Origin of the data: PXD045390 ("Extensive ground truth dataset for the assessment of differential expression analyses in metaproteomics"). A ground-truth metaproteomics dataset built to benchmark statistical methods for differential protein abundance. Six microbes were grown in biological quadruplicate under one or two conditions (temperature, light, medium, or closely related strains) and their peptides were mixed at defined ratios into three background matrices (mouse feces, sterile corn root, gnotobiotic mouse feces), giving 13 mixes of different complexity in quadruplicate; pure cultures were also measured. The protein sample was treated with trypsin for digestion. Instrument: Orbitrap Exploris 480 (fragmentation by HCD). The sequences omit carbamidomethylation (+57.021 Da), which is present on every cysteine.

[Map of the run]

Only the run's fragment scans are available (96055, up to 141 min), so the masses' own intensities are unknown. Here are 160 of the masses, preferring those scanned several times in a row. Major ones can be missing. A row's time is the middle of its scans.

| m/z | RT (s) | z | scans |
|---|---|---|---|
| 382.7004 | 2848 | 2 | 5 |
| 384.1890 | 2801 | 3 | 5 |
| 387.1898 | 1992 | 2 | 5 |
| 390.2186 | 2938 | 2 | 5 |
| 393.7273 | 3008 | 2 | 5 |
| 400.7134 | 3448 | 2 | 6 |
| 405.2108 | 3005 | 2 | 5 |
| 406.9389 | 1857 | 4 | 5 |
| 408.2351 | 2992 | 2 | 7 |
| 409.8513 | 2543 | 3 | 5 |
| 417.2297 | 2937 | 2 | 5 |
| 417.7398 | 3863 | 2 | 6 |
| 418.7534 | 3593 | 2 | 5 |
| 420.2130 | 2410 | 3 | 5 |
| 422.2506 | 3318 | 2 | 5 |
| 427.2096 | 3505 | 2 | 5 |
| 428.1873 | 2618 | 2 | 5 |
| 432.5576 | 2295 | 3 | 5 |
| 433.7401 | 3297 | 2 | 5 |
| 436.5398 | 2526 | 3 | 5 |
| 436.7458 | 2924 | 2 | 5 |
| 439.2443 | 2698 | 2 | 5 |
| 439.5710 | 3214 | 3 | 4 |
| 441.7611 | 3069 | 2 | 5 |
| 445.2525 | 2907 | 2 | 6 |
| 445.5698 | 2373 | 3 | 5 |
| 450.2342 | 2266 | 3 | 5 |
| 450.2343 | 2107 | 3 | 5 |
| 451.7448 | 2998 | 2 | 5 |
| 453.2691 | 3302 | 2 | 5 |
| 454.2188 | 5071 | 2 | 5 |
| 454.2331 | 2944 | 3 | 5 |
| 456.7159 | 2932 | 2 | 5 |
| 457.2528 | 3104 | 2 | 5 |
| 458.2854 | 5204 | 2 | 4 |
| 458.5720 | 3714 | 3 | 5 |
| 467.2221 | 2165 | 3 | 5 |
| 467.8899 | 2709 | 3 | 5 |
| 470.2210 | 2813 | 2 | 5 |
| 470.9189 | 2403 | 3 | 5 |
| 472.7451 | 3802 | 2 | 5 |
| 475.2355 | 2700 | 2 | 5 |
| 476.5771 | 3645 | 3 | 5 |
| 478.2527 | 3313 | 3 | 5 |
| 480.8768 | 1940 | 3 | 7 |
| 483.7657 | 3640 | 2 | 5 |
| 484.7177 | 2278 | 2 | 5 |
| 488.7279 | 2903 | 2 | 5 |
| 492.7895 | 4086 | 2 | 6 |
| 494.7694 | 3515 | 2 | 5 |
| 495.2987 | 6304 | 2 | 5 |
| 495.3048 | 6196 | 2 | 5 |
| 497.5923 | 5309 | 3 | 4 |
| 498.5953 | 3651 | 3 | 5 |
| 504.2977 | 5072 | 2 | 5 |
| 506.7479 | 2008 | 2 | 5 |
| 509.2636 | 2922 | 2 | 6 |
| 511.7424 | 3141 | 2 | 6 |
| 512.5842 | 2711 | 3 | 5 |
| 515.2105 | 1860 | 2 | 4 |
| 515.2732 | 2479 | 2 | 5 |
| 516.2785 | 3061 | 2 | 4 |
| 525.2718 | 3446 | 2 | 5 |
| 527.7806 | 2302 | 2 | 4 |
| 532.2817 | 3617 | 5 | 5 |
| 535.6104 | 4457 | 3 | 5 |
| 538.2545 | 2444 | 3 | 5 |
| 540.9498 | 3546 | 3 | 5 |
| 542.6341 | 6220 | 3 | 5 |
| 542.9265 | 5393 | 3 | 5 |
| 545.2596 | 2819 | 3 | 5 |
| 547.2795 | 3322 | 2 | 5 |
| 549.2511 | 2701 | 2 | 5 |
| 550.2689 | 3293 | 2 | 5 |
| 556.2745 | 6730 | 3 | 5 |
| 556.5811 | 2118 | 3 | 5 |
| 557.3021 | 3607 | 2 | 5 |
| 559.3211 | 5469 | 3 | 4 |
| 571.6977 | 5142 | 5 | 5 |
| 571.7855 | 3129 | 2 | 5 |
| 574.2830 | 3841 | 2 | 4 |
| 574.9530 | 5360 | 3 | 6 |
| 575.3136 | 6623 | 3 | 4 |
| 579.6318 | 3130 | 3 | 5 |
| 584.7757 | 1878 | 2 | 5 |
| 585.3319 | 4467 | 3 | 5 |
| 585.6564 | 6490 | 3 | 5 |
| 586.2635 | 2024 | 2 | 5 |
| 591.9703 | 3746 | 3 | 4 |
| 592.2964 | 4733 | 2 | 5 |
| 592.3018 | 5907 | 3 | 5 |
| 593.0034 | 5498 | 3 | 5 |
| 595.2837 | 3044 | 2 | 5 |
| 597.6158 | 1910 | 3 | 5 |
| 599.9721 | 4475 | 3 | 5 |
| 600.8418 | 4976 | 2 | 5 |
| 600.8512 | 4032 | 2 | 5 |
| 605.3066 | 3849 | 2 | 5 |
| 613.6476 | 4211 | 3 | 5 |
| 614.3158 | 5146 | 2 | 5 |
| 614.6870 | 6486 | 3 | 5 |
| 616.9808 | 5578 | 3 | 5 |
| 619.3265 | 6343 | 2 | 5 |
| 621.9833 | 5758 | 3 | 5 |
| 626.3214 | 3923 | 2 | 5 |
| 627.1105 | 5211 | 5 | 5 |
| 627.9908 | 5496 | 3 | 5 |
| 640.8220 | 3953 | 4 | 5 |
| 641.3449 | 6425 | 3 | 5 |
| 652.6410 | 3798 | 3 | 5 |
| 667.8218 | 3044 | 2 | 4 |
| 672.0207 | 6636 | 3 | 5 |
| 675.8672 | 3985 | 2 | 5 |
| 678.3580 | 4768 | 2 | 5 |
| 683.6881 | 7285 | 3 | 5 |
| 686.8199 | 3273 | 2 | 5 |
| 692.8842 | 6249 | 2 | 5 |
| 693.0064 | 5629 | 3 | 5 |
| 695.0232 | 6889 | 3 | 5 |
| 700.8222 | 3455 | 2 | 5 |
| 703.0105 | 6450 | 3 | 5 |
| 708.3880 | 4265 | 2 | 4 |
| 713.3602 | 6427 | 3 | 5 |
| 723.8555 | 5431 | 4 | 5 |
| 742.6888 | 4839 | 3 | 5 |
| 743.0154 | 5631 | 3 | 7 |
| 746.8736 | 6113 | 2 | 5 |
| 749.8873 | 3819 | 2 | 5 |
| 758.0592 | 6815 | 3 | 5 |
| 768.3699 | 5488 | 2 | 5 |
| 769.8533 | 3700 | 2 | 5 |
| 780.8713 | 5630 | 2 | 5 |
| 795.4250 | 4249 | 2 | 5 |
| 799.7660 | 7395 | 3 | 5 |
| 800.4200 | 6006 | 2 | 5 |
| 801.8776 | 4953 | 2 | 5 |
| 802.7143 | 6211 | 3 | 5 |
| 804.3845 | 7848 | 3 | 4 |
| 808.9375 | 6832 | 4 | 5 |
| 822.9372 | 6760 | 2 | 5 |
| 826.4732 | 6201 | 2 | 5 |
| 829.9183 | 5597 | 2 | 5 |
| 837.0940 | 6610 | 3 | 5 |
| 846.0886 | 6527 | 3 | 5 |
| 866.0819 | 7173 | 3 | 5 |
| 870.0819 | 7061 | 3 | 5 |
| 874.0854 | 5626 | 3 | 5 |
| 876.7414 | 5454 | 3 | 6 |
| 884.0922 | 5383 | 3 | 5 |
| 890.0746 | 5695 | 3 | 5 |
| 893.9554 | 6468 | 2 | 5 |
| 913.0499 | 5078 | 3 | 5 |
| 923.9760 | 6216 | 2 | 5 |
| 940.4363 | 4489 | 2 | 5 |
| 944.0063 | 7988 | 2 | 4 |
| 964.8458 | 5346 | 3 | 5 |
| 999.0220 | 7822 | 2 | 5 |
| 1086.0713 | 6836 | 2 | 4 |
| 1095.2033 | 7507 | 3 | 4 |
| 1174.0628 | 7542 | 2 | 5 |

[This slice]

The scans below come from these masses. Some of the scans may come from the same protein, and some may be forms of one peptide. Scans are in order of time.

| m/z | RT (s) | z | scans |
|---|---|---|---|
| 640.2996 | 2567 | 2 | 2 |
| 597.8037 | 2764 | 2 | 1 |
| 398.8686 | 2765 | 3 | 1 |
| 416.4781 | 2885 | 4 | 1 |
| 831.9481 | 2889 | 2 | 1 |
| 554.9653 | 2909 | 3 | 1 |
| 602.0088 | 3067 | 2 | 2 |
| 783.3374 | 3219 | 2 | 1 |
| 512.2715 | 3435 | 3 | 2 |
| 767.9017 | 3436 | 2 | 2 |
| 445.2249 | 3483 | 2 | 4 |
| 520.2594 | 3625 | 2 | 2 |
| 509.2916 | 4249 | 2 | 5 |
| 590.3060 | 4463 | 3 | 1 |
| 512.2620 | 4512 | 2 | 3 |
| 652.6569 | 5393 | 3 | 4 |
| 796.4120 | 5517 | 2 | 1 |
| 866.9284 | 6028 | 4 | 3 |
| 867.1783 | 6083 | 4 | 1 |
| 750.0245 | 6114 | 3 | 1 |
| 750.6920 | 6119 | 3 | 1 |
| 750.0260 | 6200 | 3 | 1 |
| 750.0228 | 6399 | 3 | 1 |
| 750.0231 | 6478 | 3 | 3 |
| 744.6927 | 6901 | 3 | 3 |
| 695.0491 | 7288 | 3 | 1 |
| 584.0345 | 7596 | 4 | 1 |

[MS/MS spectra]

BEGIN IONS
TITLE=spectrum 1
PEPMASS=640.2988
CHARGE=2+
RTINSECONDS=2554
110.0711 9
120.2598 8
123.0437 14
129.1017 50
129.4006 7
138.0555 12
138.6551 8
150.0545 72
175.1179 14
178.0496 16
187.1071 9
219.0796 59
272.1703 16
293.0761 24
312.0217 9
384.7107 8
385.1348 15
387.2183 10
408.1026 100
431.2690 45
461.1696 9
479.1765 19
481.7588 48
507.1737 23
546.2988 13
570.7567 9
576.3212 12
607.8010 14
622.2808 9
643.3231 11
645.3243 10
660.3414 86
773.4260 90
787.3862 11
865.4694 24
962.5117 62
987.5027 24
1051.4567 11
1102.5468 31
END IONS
Peaks accounted for: no assignments
Leading candidate: no reliable match

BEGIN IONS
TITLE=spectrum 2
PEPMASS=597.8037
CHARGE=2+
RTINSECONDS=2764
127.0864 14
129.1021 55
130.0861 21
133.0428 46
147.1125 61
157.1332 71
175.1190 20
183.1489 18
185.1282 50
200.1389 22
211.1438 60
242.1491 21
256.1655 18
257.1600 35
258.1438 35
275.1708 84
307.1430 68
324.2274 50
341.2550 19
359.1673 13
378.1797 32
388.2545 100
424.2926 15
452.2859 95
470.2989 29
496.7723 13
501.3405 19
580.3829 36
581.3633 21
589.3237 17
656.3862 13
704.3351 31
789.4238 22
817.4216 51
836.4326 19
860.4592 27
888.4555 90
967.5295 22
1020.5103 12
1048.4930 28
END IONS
Peaks accounted for: y1 +K at 147.1125; y2 +C at 307.1430; y3 +A at 378.1797; y7 at 836.4326; y8(2+) +R at 496.7723; b3 +SDR at 359.1673; b6 +PTF at 704.3351; b7 +I at 817.4216; b8 +A at 888.4555; b9 +C at 1048.4930; y1-18 at 129.1021; y1-17 at 130.0861; a7 at 789.4238; a8 at 860.4592; immonium C(cam) at 133.0428
Leading candidate: SDRPTFIACK [99%]

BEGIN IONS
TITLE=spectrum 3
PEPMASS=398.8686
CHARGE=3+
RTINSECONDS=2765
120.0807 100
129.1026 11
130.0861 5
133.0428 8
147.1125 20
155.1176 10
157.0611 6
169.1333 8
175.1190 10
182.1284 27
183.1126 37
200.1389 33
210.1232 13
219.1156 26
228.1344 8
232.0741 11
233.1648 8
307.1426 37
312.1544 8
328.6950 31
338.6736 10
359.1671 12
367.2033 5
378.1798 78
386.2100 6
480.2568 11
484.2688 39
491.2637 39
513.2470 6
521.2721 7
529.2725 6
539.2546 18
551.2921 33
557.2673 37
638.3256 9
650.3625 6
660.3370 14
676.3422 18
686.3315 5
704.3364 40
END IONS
The same neutral mass as scan 2, in a different charge state and at about the same time. Recurring here: scan 2's b3, b6, y1, y2 and y3.
Peaks accounted for: y1 +K at 147.1125; y2 +C at 307.1426; y3 +A at 378.1798; y4 +I at 491.2637; y5 +F at 638.3256; b3 +SDR at 359.1671; b5 +PT at 557.2673; b6 +F at 704.3364; y1-18 at 129.1026; y1-17 at 130.0861; b5-18 at 539.2546; a5 at 529.2725; a6 at 676.3422; internal AC at 232.0741; immonium F at 120.0807; immonium C(cam) at 133.0428
Leading candidate: SDRPTFIACK [99%]

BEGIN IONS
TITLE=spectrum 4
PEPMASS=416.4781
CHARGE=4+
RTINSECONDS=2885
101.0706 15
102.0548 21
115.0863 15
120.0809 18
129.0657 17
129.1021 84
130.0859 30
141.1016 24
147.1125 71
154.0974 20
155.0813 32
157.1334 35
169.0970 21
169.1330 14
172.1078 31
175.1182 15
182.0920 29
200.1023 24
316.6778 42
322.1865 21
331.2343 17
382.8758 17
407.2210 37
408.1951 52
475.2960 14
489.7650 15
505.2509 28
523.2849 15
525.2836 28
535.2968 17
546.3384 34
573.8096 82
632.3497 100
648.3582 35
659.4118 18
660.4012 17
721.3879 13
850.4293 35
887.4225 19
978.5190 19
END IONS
Peaks accounted for: y1 +K at 147.1125; y4 +ATR at 475.2960; y5 +A at 546.3384; y6 +I at 659.4118; y10(2+) at 523.2849; b4 at 408.1951; b5 +P at 505.2509; y1-18 at 129.1021; y1-17 at 130.0859; immonium E at 102.0548
Leading candidate: VHGNPLGAEEIAATRK [90%]
Likely interfering peptide: VPAKEQFDAIK, 3+, precursor 415.90. Ions: y3 at 331.2343; y6 at 721.3879; y7 at 850.4293; y8 at 978.5190

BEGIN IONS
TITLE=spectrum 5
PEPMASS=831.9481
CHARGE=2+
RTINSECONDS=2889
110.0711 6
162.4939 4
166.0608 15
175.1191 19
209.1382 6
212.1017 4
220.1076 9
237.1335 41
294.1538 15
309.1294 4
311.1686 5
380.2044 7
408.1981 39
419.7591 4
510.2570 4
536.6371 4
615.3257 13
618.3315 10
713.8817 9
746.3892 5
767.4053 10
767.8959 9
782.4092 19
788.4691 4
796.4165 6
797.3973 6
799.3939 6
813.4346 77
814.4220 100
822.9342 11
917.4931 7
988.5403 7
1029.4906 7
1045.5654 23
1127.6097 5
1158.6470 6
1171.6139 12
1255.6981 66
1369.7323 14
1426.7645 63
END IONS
Peaks accounted for: y7 at 788.4691; y8 +E at 917.4931; y9 +A at 988.5403; y10 +G at 1045.5654; y11 +L at 1158.6470; y12 +P at 1255.6981; y13 +N at 1369.7323; y14 +G at 1426.7645; y14(2+) at 713.8817; y15(2+) +H at 782.4092; b2 +VH at 237.1335; b3 +G at 294.1538; b4 +N at 408.1981; b6 +PL at 618.3315; b8 +GA at 746.3892; a2 at 209.1382; a4 at 380.2044; precursor-18(2+) at 822.9342; internal NP at 212.1017; internal HGN at 309.1294; immonium H at 110.0711
Leading candidate: VHGNPLGAEEIAATRK [99%]

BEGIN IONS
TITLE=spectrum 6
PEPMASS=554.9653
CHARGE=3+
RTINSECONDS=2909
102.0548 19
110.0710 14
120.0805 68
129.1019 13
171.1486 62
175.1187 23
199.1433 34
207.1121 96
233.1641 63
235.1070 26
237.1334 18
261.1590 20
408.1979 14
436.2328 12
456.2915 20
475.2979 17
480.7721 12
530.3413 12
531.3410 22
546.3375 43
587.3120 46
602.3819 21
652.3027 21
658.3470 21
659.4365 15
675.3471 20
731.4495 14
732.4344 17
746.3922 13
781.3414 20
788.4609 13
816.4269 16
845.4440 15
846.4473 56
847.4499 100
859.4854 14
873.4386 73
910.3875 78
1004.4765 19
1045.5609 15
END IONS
Same neutral mass as scan 5, in a different charge state and at about the same time. Shared peaks include scan 5's b2, b4, b8, y7 and y10.
Peaks accounted for: y4 at 475.2979; y5 +A at 546.3375; y7 +EI at 788.4609; y10 +GAE at 1045.5609; b2 +VH at 237.1334; b4 +GN at 408.1979; b8 at 746.3922; b10 +EE at 1004.4765; y1-18 at 129.1019; immonium E at 102.0548; immonium H at 110.0710
Leading candidate: VHGNPLGAEEIAATRK [90%]

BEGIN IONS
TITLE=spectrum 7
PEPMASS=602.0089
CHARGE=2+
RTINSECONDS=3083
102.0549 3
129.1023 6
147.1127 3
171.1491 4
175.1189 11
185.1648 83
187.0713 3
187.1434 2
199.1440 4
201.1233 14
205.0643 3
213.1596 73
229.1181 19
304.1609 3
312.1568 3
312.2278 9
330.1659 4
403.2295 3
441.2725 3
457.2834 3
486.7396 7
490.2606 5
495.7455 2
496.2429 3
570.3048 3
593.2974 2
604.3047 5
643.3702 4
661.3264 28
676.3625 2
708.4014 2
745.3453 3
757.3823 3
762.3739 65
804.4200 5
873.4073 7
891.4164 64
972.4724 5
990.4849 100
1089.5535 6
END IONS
Peaks accounted for: no assignments
Leading candidate: no reliable match
Part of the spectrum fits: LVVETGNSVER, 2+, precursor 601.82. Ions: y1 at 175.1189; b2 at 213.1596; y2 at 304.1609; b3 at 312.2278; y3 at 403.2295; b4 at 441.2725; y4 at 490.2606; y5 at 604.3047; y6 at 661.3264; y7 at 762.3739; y8 at 891.4164; y9 at 990.4849; y10 at 1089.5535

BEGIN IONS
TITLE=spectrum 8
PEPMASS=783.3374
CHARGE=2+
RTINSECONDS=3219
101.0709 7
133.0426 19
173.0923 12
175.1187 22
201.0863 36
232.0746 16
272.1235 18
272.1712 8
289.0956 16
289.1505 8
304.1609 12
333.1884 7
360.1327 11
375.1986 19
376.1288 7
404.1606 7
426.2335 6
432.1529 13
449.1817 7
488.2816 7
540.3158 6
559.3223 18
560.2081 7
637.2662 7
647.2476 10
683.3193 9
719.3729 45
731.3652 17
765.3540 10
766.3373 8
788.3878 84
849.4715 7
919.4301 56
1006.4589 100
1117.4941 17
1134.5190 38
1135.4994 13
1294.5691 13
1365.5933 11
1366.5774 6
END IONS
Peaks accounted for: y1 +R at 175.1187; y2 +E at 304.1609; y3 +A at 375.1986; y4 +L at 488.2816; y5 +A at 559.3223; y7 +GD at 731.3652; y8 +G at 788.3878; y9 +M at 919.4301; y10 +S at 1006.4589; y11 +Q at 1134.5190; y13 +AC at 1365.5933; b2 +AE at 201.0863; b3 +A at 272.1235; b4 +C at 432.1529; b5 +Q at 560.2081; b6 +S at 647.2476; y11-17 at 1117.4941; a2 at 173.0923; a4 at 404.1606; internal AC at 232.0746; internal CQ at 289.0956; internal ACQ at 360.1327; internal CQS at 376.1288; immonium Q at 101.0709; immonium C(cam) at 133.0426
Leading candidate: AEACQSMGGDALAER [99%]

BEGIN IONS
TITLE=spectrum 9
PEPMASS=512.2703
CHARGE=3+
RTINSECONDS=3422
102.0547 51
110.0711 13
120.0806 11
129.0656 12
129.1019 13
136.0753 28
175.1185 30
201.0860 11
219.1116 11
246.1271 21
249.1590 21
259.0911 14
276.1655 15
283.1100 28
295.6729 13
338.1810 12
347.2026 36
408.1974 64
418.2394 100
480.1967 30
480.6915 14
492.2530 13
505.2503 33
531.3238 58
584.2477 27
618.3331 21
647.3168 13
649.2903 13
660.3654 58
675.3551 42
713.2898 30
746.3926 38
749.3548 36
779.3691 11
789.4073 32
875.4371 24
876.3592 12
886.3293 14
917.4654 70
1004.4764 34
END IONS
Against scan 6, this peptide measures about 128.08 Da lighter. The peaks in common include that scan's b4, b8 and b10. Moved by the same mass: that scan's y7 to 660.3654 (y6 here), y10 to 917.4654 (y9 here).
Peaks accounted for: y1 +R at 175.1185; y2 +T at 276.1655; y3 +A at 347.2026; y4 +A at 418.2394; y5 +I at 531.3238; y6 +E at 660.3654; y7 +E at 789.4073; y9 +GA at 917.4654; b4 at 408.1974; b5 +P at 505.2503; b6 +L at 618.3331; b7 +G at 675.3551; b7(2+) at 338.1810; b8 +A at 746.3926; b9 +E at 875.4371; b10 +E at 1004.4764; internal GA at 129.0656; internal AE at 201.0860; internal EE at 259.0911; immonium E at 102.0547; immonium H at 110.0711
Leading candidate: VHGNPLGAEEIAATR [99%]

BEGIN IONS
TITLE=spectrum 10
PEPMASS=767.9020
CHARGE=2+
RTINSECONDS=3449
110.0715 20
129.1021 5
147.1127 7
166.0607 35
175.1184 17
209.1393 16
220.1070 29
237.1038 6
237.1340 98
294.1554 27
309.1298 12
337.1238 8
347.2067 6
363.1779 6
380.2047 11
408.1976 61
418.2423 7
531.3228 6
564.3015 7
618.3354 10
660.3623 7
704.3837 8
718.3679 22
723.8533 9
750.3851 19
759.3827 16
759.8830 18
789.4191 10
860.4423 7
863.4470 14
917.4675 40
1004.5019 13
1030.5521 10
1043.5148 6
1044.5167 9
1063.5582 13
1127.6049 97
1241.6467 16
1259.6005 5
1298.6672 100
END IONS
The same neutral mass as scan 9, at another charge and at about the same time. Recurring here: scan 9's b4, b6, y1, y3, y4, y5, y6 and y9.
Peaks accounted for: y1 +R at 175.1184; y3 +AT at 347.2067; y4 +A at 418.2423; y5 +I at 531.3228; y6 +E at 660.3623; y8 +AE at 860.4423; y9 +G at 917.4675; y10 +L at 1030.5521; y11 +P at 1127.6049; y11(2+) at 564.3015; y12 +N at 1241.6467; y13 +G at 1298.6672; y14(2+) +H at 718.3679; b2 +VH at 237.1340; b3 +G at 294.1554; b4 +N at 408.1976; b6 +PL at 618.3354; a2 at 209.1393; a4 at 380.2047; precursor-17(2+) at 759.3827; internal HGN at 309.1298; immonium H at 110.0715; precursor-17(2+) M+1 at 759.8830
Leading candidate: VHGNPLGAEEIAATR [99%]

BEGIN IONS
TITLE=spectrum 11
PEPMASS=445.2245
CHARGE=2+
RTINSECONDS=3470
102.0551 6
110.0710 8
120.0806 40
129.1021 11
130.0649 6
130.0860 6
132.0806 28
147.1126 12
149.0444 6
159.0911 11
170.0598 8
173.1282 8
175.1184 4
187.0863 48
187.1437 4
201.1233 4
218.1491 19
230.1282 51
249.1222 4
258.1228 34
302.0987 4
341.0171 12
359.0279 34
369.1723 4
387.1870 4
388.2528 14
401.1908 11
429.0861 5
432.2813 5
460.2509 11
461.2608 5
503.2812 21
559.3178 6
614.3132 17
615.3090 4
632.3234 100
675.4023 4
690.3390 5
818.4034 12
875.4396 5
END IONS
Peaks accounted for: y1 +K at 147.1126; y2 +A at 218.1491; y4 +GL at 388.2528; y5 +D at 503.2812; y6 +E at 632.3234; y7 +W at 818.4034; b2 +AW at 258.1228; y1-18 at 129.1021; y1-17 at 130.0860; y2-17 at 201.1233; y6-18 at 614.3132; y7-17(2+) at 401.1908; a2 at 230.1282; internal EDG at 302.0987; immonium E at 102.0551; immonium W at 159.0911
Leading candidate: AWEDGLAK [99%]

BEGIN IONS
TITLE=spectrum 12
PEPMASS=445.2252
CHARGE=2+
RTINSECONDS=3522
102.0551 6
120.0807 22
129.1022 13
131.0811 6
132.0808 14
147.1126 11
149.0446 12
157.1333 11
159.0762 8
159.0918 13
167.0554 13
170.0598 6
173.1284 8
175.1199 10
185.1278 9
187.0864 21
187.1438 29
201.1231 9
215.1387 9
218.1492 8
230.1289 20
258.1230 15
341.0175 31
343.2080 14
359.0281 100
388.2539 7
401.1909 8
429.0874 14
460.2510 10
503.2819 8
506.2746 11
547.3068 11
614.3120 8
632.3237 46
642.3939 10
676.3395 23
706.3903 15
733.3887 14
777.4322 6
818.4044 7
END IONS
Same precursor as scan 11. Shared peaks include scan 11's b2, y1, y2, y4, y5, y6 and y7.
Peaks accounted for: y1 +K at 147.1126; y2 +A at 218.1492; y4 +GL at 388.2539; y5 +D at 503.2819; y6 +E at 632.3237; y7 +W at 818.4044; b2 +AW at 258.1230; y1-18 at 129.1022; y2-17 at 201.1231; y6-18 at 614.3120; y7-17(2+) at 401.1909; a2 at 230.1289; immonium E at 102.0551; immonium W at 159.0918
Leading candidate: AWEDGLAK [99%]

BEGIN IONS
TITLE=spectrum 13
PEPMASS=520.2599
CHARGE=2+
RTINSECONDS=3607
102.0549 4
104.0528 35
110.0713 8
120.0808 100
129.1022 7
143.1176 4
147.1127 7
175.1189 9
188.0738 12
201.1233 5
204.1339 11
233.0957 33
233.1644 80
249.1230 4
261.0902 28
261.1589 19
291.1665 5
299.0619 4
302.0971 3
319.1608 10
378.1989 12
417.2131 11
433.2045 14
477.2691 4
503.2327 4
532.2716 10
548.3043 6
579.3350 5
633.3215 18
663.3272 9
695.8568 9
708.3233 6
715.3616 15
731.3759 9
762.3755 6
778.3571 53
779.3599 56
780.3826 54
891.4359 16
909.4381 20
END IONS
Peaks accounted for: y1 +K at 147.1127; y2 +G at 204.1339; y3 +S at 291.1665; y4 +S at 378.1989; y5 +V at 477.2691; y6 +A at 548.3043; y7 +D at 663.3272; y8 +D at 778.3571; y9 +L at 891.4359; b2 +FL at 261.1589; y1-18 at 129.1022; a2 at 233.1644; internal DDA at 302.0971; immonium F at 120.0808; y8 M+1 at 779.3599
Leading candidate: FLDDAVSSGK isolated at M+1 [90%]

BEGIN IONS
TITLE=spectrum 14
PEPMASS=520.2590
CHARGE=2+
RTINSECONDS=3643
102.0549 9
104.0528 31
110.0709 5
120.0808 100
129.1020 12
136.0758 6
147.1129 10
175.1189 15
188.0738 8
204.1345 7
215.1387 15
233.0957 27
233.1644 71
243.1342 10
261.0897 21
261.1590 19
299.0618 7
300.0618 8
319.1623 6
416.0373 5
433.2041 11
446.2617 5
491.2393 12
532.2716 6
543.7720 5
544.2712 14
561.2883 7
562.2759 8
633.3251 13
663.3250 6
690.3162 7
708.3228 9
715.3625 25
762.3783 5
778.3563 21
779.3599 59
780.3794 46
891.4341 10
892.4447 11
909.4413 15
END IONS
Peaks accounted for: y1 +K at 147.1129; y4 +AVE at 446.2617; y5 +D at 561.2883; y6 +M(+15.99) at 708.3228; y7 +A at 779.3599; y8 +L at 892.4447; b2 +FL at 261.1590; y1-18 at 129.1020; y6-18 at 690.3162; y7-64 at 715.3625; a2 at 233.1644; immonium E at 102.0549; immonium M at 104.0528; immonium F at 120.0808
Leading candidate: FLAM(+15.99)DAVEK [99%]

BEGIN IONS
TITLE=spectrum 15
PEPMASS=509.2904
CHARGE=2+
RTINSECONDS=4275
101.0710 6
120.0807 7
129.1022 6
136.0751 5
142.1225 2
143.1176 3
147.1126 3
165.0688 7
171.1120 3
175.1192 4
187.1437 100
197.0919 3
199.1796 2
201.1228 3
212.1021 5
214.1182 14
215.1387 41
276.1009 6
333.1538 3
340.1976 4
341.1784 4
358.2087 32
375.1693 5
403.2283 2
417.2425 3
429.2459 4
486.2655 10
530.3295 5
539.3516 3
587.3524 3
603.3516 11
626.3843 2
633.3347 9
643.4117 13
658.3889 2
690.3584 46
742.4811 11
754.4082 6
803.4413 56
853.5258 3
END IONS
Peaks accounted for: y1 +K at 147.1126; y3 +PN at 358.2087; y4 +A at 429.2459; y5 +G at 486.2655; y6 +F at 633.3347; y7 +G at 690.3584; y8 +I at 803.4413; b2 +TI at 215.1387; y1-18 at 129.1022; y3-18 at 340.1976; y3-17 at 341.1784; a2 at 187.1437; internal IG-28 at 143.1176; internal IG at 171.1120; internal PN at 212.1021; internal GFGA at 333.1538; immonium F at 120.0807
Leading candidate: TIIGFGAPNK [99%]
Likely interfering peptide: M(+15.99)QVILLER, 2+, precursor 509.29. Ions: y1 at 175.1192; b2 at 276.1009; b3 at 375.1693; y3 at 417.2425; y4 at 530.3295; y5 at 643.4117; y6 at 742.4811

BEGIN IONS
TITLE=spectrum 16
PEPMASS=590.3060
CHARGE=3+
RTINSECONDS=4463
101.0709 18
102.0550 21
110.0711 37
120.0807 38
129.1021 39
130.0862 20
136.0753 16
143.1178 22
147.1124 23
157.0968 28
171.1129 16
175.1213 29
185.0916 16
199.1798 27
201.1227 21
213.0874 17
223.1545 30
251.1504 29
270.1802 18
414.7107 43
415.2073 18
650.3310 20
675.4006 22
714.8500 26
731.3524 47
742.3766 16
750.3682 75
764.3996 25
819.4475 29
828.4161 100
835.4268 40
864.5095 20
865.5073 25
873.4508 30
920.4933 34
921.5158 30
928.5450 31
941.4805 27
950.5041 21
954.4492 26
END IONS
Peaks accounted for: y1 +R at 175.1213; y8 at 819.4475; y9 +T at 920.4933; y13(2+) at 650.3310; y14(2+) +E at 714.8500; y15(2+) +A at 750.3682; y17(2+) +GI at 835.4268; b2 +VG at 157.0968; b3 +I at 270.1802; a2 at 129.1021; immonium E at 102.0550; immonium H at 110.0711; immonium F at 120.0807
Leading candidate: VGIAENAGHTGGVNIFGR [90%]

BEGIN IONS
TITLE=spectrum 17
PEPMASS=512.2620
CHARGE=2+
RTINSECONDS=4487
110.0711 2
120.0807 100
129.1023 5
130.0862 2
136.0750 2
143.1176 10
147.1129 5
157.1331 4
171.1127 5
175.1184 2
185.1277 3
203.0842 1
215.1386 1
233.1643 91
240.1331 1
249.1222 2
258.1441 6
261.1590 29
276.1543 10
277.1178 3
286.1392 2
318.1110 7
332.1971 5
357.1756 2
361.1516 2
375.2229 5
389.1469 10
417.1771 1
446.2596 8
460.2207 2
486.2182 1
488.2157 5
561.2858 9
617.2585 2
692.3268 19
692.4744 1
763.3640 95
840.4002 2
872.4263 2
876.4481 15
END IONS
Against scan 14, this peptide measures about 15.99 Da lighter. Shared peaks include scan 14's b2, y1, y4 and y5. Moved by the same mass: that scan's y6 to 692.3268, y7 to 763.3640, y8 to 876.4481.
Peaks accounted for: y1 +K at 147.1129; y2 +E at 276.1543; y3 +V at 375.2229; y4 +A at 446.2596; y5 +D at 561.2858; y6 +M at 692.3268; y7 +A at 763.3640; y8 +L at 876.4481; b2 +FL at 261.1590; b3 +A at 332.1971; y1-18 at 129.1023; y1-17 at 130.0862; y2-18 at 258.1441; a2 at 233.1643; internal AV-28 at 143.1176; internal LA-28 at 157.1331; internal AV at 171.1127; internal LA at 185.1277; internal AM at 203.0842; internal DAV at 286.1392; internal AMD at 318.1110; internal AMDA at 389.1469; internal MDAV at 417.1771; immonium F at 120.0807
Leading candidate: FLAMDAVEK [99%]

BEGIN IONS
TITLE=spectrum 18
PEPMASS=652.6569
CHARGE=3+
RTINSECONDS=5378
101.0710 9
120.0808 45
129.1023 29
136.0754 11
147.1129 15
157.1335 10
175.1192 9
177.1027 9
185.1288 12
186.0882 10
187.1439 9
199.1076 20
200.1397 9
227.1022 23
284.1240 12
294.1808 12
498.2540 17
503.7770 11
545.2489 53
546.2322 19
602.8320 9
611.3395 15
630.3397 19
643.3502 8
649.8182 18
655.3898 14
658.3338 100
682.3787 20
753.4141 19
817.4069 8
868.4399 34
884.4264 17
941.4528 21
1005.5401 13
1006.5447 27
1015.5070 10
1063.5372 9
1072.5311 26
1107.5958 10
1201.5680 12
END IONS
Peaks accounted for: y1 +K at 147.1129; y4 +STY at 498.2540; y5 +I at 611.3395; y6 +A at 682.3787; y7 +A at 753.4141; y8 +D at 868.4399; y9 +F at 1015.5070; y10 +G at 1072.5311; y11 +E at 1201.5680; y12(2+) +P at 649.8182; b5 at 545.2489; b6 +L at 658.3338; b8 +PE at 884.4264; b9 +G at 941.4528; y1-18 at 129.1023; a6 at 630.3397; internal AI-28 at 157.1335; internal AI at 185.1288; internal PE-28 at 199.1076; internal PE at 227.1022; internal PEG at 284.1240; immonium F at 120.0808; immonium Y at 136.0754
Leading candidate: RMAGELPEGFDAAISTYK [99%]

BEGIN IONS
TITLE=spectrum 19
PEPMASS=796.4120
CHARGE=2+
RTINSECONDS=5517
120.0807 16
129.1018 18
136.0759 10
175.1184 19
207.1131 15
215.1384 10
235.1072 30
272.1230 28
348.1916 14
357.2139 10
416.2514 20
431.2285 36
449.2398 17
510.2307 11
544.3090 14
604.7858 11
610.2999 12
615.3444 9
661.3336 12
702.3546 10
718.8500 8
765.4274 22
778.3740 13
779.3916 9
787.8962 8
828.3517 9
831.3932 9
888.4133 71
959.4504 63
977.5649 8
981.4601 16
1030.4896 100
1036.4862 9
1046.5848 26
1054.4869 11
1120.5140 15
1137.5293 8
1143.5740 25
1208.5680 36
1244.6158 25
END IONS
Peaks accounted for: y1 +R at 175.1184; y6 at 702.3546; y7 +E at 831.3932; y8 +G at 888.4133; y9 +A at 959.4504; y10 +A at 1030.4896; y11 +I at 1143.5740; y12 +T at 1244.6158; b2 +SF at 235.1072; b3 +L at 348.1916; b4 +T at 449.2398; b4-18 at 431.2285; b5-18 at 544.3090; b6-18 at 615.3444; a2 at 207.1131; precursor-17(2+) at 787.8962; internal LT at 215.1384; internal TIAA at 357.2139; immonium F at 120.0807
Leading candidate: SFLTIAAGENNDAIR [99%]

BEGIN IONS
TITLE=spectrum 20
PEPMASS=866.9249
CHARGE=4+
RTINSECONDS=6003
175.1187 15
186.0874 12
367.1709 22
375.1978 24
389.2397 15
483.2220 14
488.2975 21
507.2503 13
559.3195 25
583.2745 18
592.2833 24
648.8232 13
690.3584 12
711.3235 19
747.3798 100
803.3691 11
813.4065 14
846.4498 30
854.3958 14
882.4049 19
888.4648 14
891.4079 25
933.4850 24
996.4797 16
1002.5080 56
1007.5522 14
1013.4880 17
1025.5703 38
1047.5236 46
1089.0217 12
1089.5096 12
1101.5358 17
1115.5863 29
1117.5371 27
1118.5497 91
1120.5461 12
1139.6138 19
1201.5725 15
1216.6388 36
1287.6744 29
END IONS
Peaks accounted for: y1 +R at 175.1187; y3 +AE at 375.1978; y5 +AI at 559.3195; y6 +M at 690.3584; y7 +G at 747.3798; y8 +V at 846.4498; y9 +S at 933.4850; y10 +N at 1047.5236; b4 at 367.1709; b14(2+) at 711.3235; b18(2+) at 891.4079; b20(2+) +PL at 996.4797; b22(2+) +GQ at 1089.0217; y11-17 at 1101.5358; b16-18(2+) at 803.3691; b18-18(2+) at 882.4049; internal GQ at 186.0874
Leading candidate: TAGHPEYGHATGIETTTGPLGQGIANSVGMAIAER [90%]
Likely interfering peptide: ADVGDKVQAESTLATLNDDAVVLEK, 3+, precursor 867.78. Ions: y3 at 389.2397; b8 at 813.4065; y8 at 888.4648; y9 at 1002.5080; b10 at 1013.4880; y10 at 1115.5863; b12 at 1201.5725; y11 at 1216.6388; y12 at 1287.6744

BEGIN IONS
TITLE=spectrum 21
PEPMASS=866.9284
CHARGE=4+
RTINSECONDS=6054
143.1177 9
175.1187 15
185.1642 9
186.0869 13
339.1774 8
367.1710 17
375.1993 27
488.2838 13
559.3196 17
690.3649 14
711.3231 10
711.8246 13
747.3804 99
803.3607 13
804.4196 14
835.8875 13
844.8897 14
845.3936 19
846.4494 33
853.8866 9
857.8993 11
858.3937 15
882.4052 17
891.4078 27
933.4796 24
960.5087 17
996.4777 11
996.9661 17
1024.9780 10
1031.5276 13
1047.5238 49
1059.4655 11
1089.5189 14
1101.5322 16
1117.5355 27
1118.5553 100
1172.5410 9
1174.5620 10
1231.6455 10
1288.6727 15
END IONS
The same precursor as scan 20. The peaks in common include scan 20's y1, y3, y5, y6, y7, y8, y9 and y10.
Peaks accounted for: y1 +R at 175.1187; y3 +AE at 375.1993; y4 +I at 488.2838; y5 +A at 559.3196; y6 +M at 690.3649; y7 +G at 747.3804; y8 +V at 846.4494; y9 +S at 933.4796; y10 +N at 1047.5238; y11 +A at 1118.5553; y12 +I at 1231.6455; y13 +G at 1288.6727; b4 at 367.1710; b14(2+) at 711.3231; b18(2+) at 891.4078; b20(2+) +PL at 996.4777; b21(2+) +G at 1024.9780; b23(2+) +QG at 1117.5355; y11-17 at 1101.5322; b16-18(2+) at 803.3607; b17-18(2+) at 853.8866; b18-18(2+) at 882.4052; a4 at 339.1774; internal GQ at 186.0869; b14(2+) M+1 at 711.8246
Leading candidate: TAGHPEYGHATGIETTTGPLGQGIANSVGMAIAER [99%]

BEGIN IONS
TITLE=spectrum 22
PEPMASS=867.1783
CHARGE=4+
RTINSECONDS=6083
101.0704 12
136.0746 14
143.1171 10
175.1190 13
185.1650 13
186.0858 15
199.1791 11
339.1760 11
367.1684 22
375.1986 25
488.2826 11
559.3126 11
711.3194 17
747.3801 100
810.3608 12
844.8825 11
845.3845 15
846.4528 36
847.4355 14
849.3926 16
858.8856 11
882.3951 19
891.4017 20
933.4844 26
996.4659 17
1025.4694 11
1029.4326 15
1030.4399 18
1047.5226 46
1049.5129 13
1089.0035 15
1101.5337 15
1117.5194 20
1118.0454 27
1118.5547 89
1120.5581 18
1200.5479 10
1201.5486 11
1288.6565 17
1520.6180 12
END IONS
Peaks accounted for: y1 +R at 175.1190; y3 +AE at 375.1986; y4 +I at 488.2826; y5 +A at 559.3126; y7 +GM at 747.3801; y8 +V at 846.4528; y9 +S at 933.4844; y10 +N at 1047.5226; y11 +A at 1118.5547; y13 +GI at 1288.6565; b4 at 367.1684; b14(2+) at 711.3194; b18(2+) at 891.4017; b20(2+) +PL at 996.4659; b22(2+) +GQ at 1089.0035; b23(2+) +G at 1117.5194; y11-17 at 1101.5337; b18-18(2+) at 882.3951; a4 at 339.1760; internal GQ at 186.0858; immonium Q at 101.0704; immonium Y at 136.0746
Leading candidate: TAGHPEYGHATGIETTTGPLGQGIANSVGMAIAER isolated at M+1 [90%]

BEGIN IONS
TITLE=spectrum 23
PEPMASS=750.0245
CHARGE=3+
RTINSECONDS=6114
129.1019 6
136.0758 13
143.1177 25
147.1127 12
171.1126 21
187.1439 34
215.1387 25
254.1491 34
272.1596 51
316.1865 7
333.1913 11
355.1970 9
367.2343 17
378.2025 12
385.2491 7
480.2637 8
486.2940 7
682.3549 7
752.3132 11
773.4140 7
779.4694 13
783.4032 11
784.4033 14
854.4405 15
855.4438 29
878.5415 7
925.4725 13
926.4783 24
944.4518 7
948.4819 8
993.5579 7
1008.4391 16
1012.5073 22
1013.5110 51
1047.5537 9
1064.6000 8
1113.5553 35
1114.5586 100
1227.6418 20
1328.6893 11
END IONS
Peaks accounted for: y1 +K at 147.1127; y7 at 779.4694; y8 +V at 878.5415; y9 +D at 993.5579; y10 +A at 1064.6000; b8 at 752.3132; y1-18 at 129.1019; y3-17 at 378.2025; y10-17 at 1047.5537
Leading candidate: ANSGHPGMPMGM(+15.99)ADVATVLFTK [50%]; else ANSGHPGMPM(+15.99)GMADVATVLFTK [40%]
Positional isomers that this scan does not fully resolve.
Likely interfering peptide: GITITSAATTTFWK, 2+, precursor 749.40. Ions: b2 at 171.1126; b3 at 272.1596; y2 at 333.1913; y3 at 480.2637; b5 at 486.2940; y5 at 682.3549; y6 at 783.4032; y7 at 854.4405; y8 at 925.4725; y9 at 1012.5073; y10 at 1113.5553

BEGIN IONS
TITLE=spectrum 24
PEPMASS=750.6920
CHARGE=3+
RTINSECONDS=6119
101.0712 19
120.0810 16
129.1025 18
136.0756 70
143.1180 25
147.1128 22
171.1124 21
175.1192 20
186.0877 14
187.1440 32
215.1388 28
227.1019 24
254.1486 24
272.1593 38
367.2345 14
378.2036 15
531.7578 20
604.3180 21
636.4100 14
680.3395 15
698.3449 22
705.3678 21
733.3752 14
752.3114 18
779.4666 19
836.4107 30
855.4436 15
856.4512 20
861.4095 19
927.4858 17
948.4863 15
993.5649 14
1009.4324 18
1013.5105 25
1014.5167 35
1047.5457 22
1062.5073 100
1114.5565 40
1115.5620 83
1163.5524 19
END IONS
Peaks accounted for: y1 +K at 147.1128; y7 at 779.4666; y9 +DV at 993.5649; b2 +AN at 186.0877; b8 at 752.3114; y1-18 at 129.1025; y3-17 at 378.2036; immonium F at 120.0810
Leading candidate: ANSGHPGMPMGM(+15.99)ADVATVLFTK isolated at M+2 [35%]; else ANSGHPGMPM(+15.99)GMADVATVLFTK isolated at M+2 [20%]; else another sequence or form [45%]
Positional isomers that this scan does not fully resolve.

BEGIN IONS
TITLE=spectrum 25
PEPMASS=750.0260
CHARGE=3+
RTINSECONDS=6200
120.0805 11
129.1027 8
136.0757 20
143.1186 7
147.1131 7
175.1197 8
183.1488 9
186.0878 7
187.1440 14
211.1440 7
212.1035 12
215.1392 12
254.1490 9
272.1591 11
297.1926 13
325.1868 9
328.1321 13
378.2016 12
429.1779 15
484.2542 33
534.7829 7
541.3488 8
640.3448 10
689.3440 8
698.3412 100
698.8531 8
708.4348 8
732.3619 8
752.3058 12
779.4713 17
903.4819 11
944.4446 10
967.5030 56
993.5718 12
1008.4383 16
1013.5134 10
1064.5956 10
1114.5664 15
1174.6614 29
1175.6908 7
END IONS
Peaks accounted for: y1 +K at 147.1131; y6 at 708.4348; y7 +A at 779.4713; y9 +DV at 993.5718; y10 +A at 1064.5956; b2 +AN at 186.0878; b8 at 752.3058; y1-18 at 129.1027; y3-17 at 378.2016; immonium F at 120.0805
Leading candidate: ANSGHPGMPM(+15.99)GMADVATVLFTK [45%]; else ANSGHPGMPMGM(+15.99)ADVATVLFTK [40%]; else another sequence or form [15%]
Positional isomers that this scan does not fully resolve.

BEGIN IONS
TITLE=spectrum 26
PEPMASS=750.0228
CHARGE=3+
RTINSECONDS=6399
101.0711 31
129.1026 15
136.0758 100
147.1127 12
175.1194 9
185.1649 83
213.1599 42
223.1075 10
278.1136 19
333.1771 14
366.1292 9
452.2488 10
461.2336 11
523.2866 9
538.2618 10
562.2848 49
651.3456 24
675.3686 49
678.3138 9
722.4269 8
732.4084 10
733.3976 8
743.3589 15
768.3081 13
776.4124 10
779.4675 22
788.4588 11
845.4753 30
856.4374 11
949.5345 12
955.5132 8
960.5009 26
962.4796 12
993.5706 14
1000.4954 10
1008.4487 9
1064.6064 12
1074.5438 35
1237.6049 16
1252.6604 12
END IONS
Peaks accounted for: y1 +K at 147.1127; y7 at 779.4675; y9 +DV at 993.5706; y10 +A at 1064.6064; y12 +GM at 1252.6604; b8 at 768.3081; y1-18 at 129.1026
Leading candidate: ANSGHPGM(+15.99)PMGMADVATVLFTK [85%]; else another sequence or form [15%]
Likely interfering peptide: IVADTENLVKEYEQQYNDGLITQGEK, 4+, precursor 750.12. Ions: b2 at 213.1599; y3 at 333.1771; y4 at 461.2336; y5 at 562.2848; y6 at 675.3686; b7 at 743.3589; y8 at 845.4753; b8 at 856.4374; b9 at 955.5132; y9 at 960.5009; y10 at 1074.5438; y11 at 1237.6049

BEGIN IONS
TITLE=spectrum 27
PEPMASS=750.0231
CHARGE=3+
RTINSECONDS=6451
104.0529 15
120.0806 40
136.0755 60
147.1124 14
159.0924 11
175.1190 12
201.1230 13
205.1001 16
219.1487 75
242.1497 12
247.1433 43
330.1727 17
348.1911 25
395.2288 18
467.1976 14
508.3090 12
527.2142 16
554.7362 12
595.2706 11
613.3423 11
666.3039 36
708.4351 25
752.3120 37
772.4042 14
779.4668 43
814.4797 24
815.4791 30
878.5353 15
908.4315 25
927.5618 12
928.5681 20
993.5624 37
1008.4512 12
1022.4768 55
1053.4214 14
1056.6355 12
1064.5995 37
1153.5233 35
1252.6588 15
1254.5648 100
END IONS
The same precursor as scan 26. A modification may sit on another residue here, which would move the fragments between the two sites. Recurring here: that scan's y1, y7, y9, y10 and y12.
Peaks accounted for: y1 +K at 147.1124; y3 +FT at 395.2288; y4 +L at 508.3090; y6 +TV at 708.4351; y7 +A at 779.4668; y8 +V at 878.5353; y9 +D at 993.5624; y10 +A at 1064.5995; y12 +GM at 1252.6588; b5 at 467.1976; b8 +PGM at 752.3120; b11 +PM(+15.99)G at 1053.4214; b11(2+) at 527.2142; immonium M at 104.0529; immonium F at 120.0806
Leading candidate: ANSGHPGMPM(+15.99)GMADVATVLFTK [98%]
Likely interfering peptide: FVTMNEIADDFAK, 2+, precursor 750.86. Ions: b2 at 247.1433; b3 at 348.1911; y5 at 595.2706; y6 at 666.3039; y8 at 908.4315; y9 at 1022.4768; y10 at 1153.5233; y11 at 1254.5648

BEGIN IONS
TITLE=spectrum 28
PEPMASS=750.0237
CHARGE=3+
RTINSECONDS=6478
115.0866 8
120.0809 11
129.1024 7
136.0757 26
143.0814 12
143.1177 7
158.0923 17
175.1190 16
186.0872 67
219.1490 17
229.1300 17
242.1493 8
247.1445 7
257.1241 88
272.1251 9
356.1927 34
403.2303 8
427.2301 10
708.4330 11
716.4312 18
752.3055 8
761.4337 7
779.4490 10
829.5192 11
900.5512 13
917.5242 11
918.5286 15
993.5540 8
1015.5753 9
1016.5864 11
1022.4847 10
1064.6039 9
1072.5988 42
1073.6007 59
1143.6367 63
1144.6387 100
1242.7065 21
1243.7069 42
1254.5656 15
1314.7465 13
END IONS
Peaks accounted for: y6 at 708.4330; y9 +DVA at 993.5540; y10 +A at 1064.6039; b2 +AN at 186.0872; b8 at 752.3055; y1-18 at 129.1024; a2 at 158.0923; immonium F at 120.0809
Leading candidate: ANSGHPGMPMGM(+15.99)ADVATVLFTK [35%]; else ANSGHPGMPM(+15.99)GMADVATVLFTK [25%]; else another sequence or form [40%]
Positional isomers that this scan does not fully resolve.
Likely interfering peptide: NAAVAGDAITLVLDR, 2+, precursor 749.92. Ions: y1 at 175.1190; b3 at 257.1241; b4 at 356.1927; y3 at 403.2303; b5 at 427.2301; y6 at 716.4312; y7 at 829.5192; y8 at 900.5512; y9 at 1015.5753; y10 at 1072.5988; y11 at 1143.6367; y12 at 1242.7065

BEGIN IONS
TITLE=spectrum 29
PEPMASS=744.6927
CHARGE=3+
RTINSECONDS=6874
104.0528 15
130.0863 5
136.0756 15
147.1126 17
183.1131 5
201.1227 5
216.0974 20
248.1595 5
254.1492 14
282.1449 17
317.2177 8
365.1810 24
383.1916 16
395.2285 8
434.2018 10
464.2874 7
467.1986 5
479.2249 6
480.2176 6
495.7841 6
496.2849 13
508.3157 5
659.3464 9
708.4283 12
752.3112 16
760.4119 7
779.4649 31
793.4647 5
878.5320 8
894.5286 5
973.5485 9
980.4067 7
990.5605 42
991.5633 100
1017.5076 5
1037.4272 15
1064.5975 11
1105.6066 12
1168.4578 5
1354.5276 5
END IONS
Relative to scan 26, this peptide measures about 15.99 Da lighter. Recurring here: scan 26's y1, y7 and y10. Shifted by that mass: scan 26's b8 to 752.3112.
Peaks accounted for: y1 +K at 147.1126; y2 +T at 248.1595; y3 +F at 395.2285; y4 +L at 508.3157; y6 +TV at 708.4283; y7 +A at 779.4649; y8 +V at 878.5320; y10 +AD at 1064.5975; b5 at 467.1986; b8 +PGM at 752.3112; b10 +PM at 980.4067; b11 +G at 1037.4272; b12 +M at 1168.4578; b14 +AD at 1354.5276; y1-17 at 130.0863; immonium M at 104.0528
Leading candidate: ANSGHPGMPMGMADVATVLFTK [99%]

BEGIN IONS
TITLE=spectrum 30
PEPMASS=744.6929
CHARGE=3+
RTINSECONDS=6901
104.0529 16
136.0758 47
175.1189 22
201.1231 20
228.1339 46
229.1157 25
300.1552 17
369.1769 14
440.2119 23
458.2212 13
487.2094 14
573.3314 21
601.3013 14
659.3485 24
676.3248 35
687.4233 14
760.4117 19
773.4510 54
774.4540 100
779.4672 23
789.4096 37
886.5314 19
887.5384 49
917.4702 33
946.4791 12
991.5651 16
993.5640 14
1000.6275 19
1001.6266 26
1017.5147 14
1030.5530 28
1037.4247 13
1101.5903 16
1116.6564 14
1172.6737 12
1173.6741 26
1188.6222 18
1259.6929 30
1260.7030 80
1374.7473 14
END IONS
Against scan 27, the neutral mass is about 15.99 Da lighter. The peaks in common include scan 27's y7 and y9. Shifted by that mass: scan 27's b11 to 1037.4247.
Peaks accounted for: y7 at 779.4672; y9 +DV at 993.5640; b11 at 1037.4247; immonium M at 104.0529
Leading candidate: ANSGHPGMPMGMADVATVLFTK [60%]; else another sequence or form [40%]

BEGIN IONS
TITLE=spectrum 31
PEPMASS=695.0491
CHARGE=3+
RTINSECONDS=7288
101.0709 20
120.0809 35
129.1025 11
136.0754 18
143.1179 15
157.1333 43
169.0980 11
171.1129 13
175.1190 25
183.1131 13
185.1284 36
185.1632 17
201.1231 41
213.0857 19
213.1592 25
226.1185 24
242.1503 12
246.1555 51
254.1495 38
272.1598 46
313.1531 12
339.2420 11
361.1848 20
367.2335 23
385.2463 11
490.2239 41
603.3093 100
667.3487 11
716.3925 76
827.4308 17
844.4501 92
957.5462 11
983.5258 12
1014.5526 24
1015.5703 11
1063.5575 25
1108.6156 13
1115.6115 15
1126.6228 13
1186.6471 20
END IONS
Peaks accounted for: y1 +R at 175.1190; y2 +A at 246.1555; y3 +D at 361.1848; y4 +E at 490.2239; y5 +L at 603.3093; y6 +I at 716.3925; y7 +Q at 844.4501; y8 +I at 957.5462; y9 +G at 1014.5526; y10 +T at 1115.6115; y11 +A at 1186.6471; b2 +AL at 185.1284; b3 +S at 272.1598; b4 +L at 385.2463; b12 at 1126.6228; y7-17 at 827.4308; b3-18 at 254.1495; b4-18 at 367.2335; b12-18 at 1108.6156; a2 at 157.1333; internal VA-28 at 143.1179; internal VA at 171.1129; internal LS-18 at 183.1131; internal LS at 201.1231; internal PQ at 226.1185; internal IQ at 242.1503; internal PQS at 313.1531; immonium Q at 101.0709
Leading candidate: ALSLPQSTVATGIQILEDAR [99%]

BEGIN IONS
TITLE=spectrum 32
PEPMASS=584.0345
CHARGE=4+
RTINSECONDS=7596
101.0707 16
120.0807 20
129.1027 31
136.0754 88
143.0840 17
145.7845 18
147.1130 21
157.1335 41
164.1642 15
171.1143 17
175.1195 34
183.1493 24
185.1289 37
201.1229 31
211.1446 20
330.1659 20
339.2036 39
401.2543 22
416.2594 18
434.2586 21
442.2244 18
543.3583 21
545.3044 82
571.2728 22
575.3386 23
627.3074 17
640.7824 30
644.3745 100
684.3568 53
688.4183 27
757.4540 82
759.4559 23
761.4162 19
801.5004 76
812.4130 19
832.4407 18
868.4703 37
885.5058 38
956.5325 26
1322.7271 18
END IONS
Peaks accounted for: no assignments
Leading candidate: unknown
Part of the spectrum fits: LAIDAAELAQLVEQIR, 3+, precursor 585.00. Ions: y1 at 175.1195; b2 at 185.1289; y3 at 416.2594; y4 at 545.3044; y5 at 644.3745; b7 at 684.3568; y6 at 757.4540

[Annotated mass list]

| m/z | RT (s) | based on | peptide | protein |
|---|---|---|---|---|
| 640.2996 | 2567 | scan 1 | unassigned | - |
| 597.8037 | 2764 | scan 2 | SDRPTFIACK | cbbT |
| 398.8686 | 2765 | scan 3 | SDRPTFIACK | cbbT |
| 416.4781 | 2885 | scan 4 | VHGNPLGAEEIAATRK | cbbT |
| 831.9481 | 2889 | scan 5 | VHGNPLGAEEIAATRK | cbbT |
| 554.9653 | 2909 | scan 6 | VHGNPLGAEEIAATRK | cbbT |
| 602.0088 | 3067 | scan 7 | unassigned | - |
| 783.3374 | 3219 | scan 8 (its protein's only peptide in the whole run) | AEACQSMGGDALAER | fdsG (rests on one peptide) |
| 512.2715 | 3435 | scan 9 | VHGNPLGAEEIAATR | cbbT |
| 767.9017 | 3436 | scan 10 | VHGNPLGAEEIAATR | cbbT |
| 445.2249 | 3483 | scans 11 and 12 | AWEDGLAK | cbbT |
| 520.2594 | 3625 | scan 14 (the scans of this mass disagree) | FLAM(+15.99)DAVEK | cbbT |
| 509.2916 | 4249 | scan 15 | TIIGFGAPNK | cbbT |
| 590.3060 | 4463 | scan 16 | VGIAENAGHTGGVNIFGR | DNA-binding protein (Q1M6A4) |
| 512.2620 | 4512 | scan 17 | FLAMDAVEK | cbbT |
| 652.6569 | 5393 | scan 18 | RMAGELPEGFDAAISTYK | cbbT |
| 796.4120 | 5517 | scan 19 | SFLTIAAGENNDAIR | DNA-binding protein (Q1M6A4) |
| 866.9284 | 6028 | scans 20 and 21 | TAGHPEYGHATGIETTTGPLGQGIANSVGMAIAER | cbbT |
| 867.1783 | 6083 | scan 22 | TAGHPEYGHATGIETTTGPLGQGIANSVGMAIAER isolated at M+1 | cbbT |
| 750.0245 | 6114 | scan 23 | ANSGHPGMPMGM(+15.99)ADVATVLFTK (site uncertain) | cbbT |
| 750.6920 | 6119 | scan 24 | ANSGHPGMPMGM(+15.99)ADVATVLFTK isolated at M+2 (only a guess) | cbbT, if the peptide is right |
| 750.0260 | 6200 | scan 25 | ANSGHPGMPM(+15.99)GMADVATVLFTK (site uncertain) | cbbT |
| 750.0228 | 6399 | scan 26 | ANSGHPGM(+15.99)PMGMADVATVLFTK | cbbT |
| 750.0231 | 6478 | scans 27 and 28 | ANSGHPGMPM(+15.99)GMADVATVLFTK | cbbT |
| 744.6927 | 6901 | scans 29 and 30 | ANSGHPGMPMGMADVATVLFTK | cbbT |
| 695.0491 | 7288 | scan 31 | ALSLPQSTVATGIQILEDAR | DNA-binding protein (Q1M6A4) |
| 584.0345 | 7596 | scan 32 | unassigned | - |

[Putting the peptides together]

- Scans 2, 3, 4, 5, 6, 9, 10, 11, 12, 14, 15, 17, 18, 20, 21, 22, 23, 25, 26, 27 and 29: 9 peptides of Transketolase (cbbT, Q1MC36, Rhizobium johnstonii). These scans cover residues 16-46, 101-135, 234-253, 259-274, 306-313 and 323-340 of its 657 residues. Scans 24, 28 and 30 may belong here too.
- Scans 16, 19 and 31: 3 peptides of DNA-binding protein (pRL110283, Q1M6A4, Rhizobium johnstonii). These scans cover residues 5-19, 47-66 and 276-293 of its 308 residues.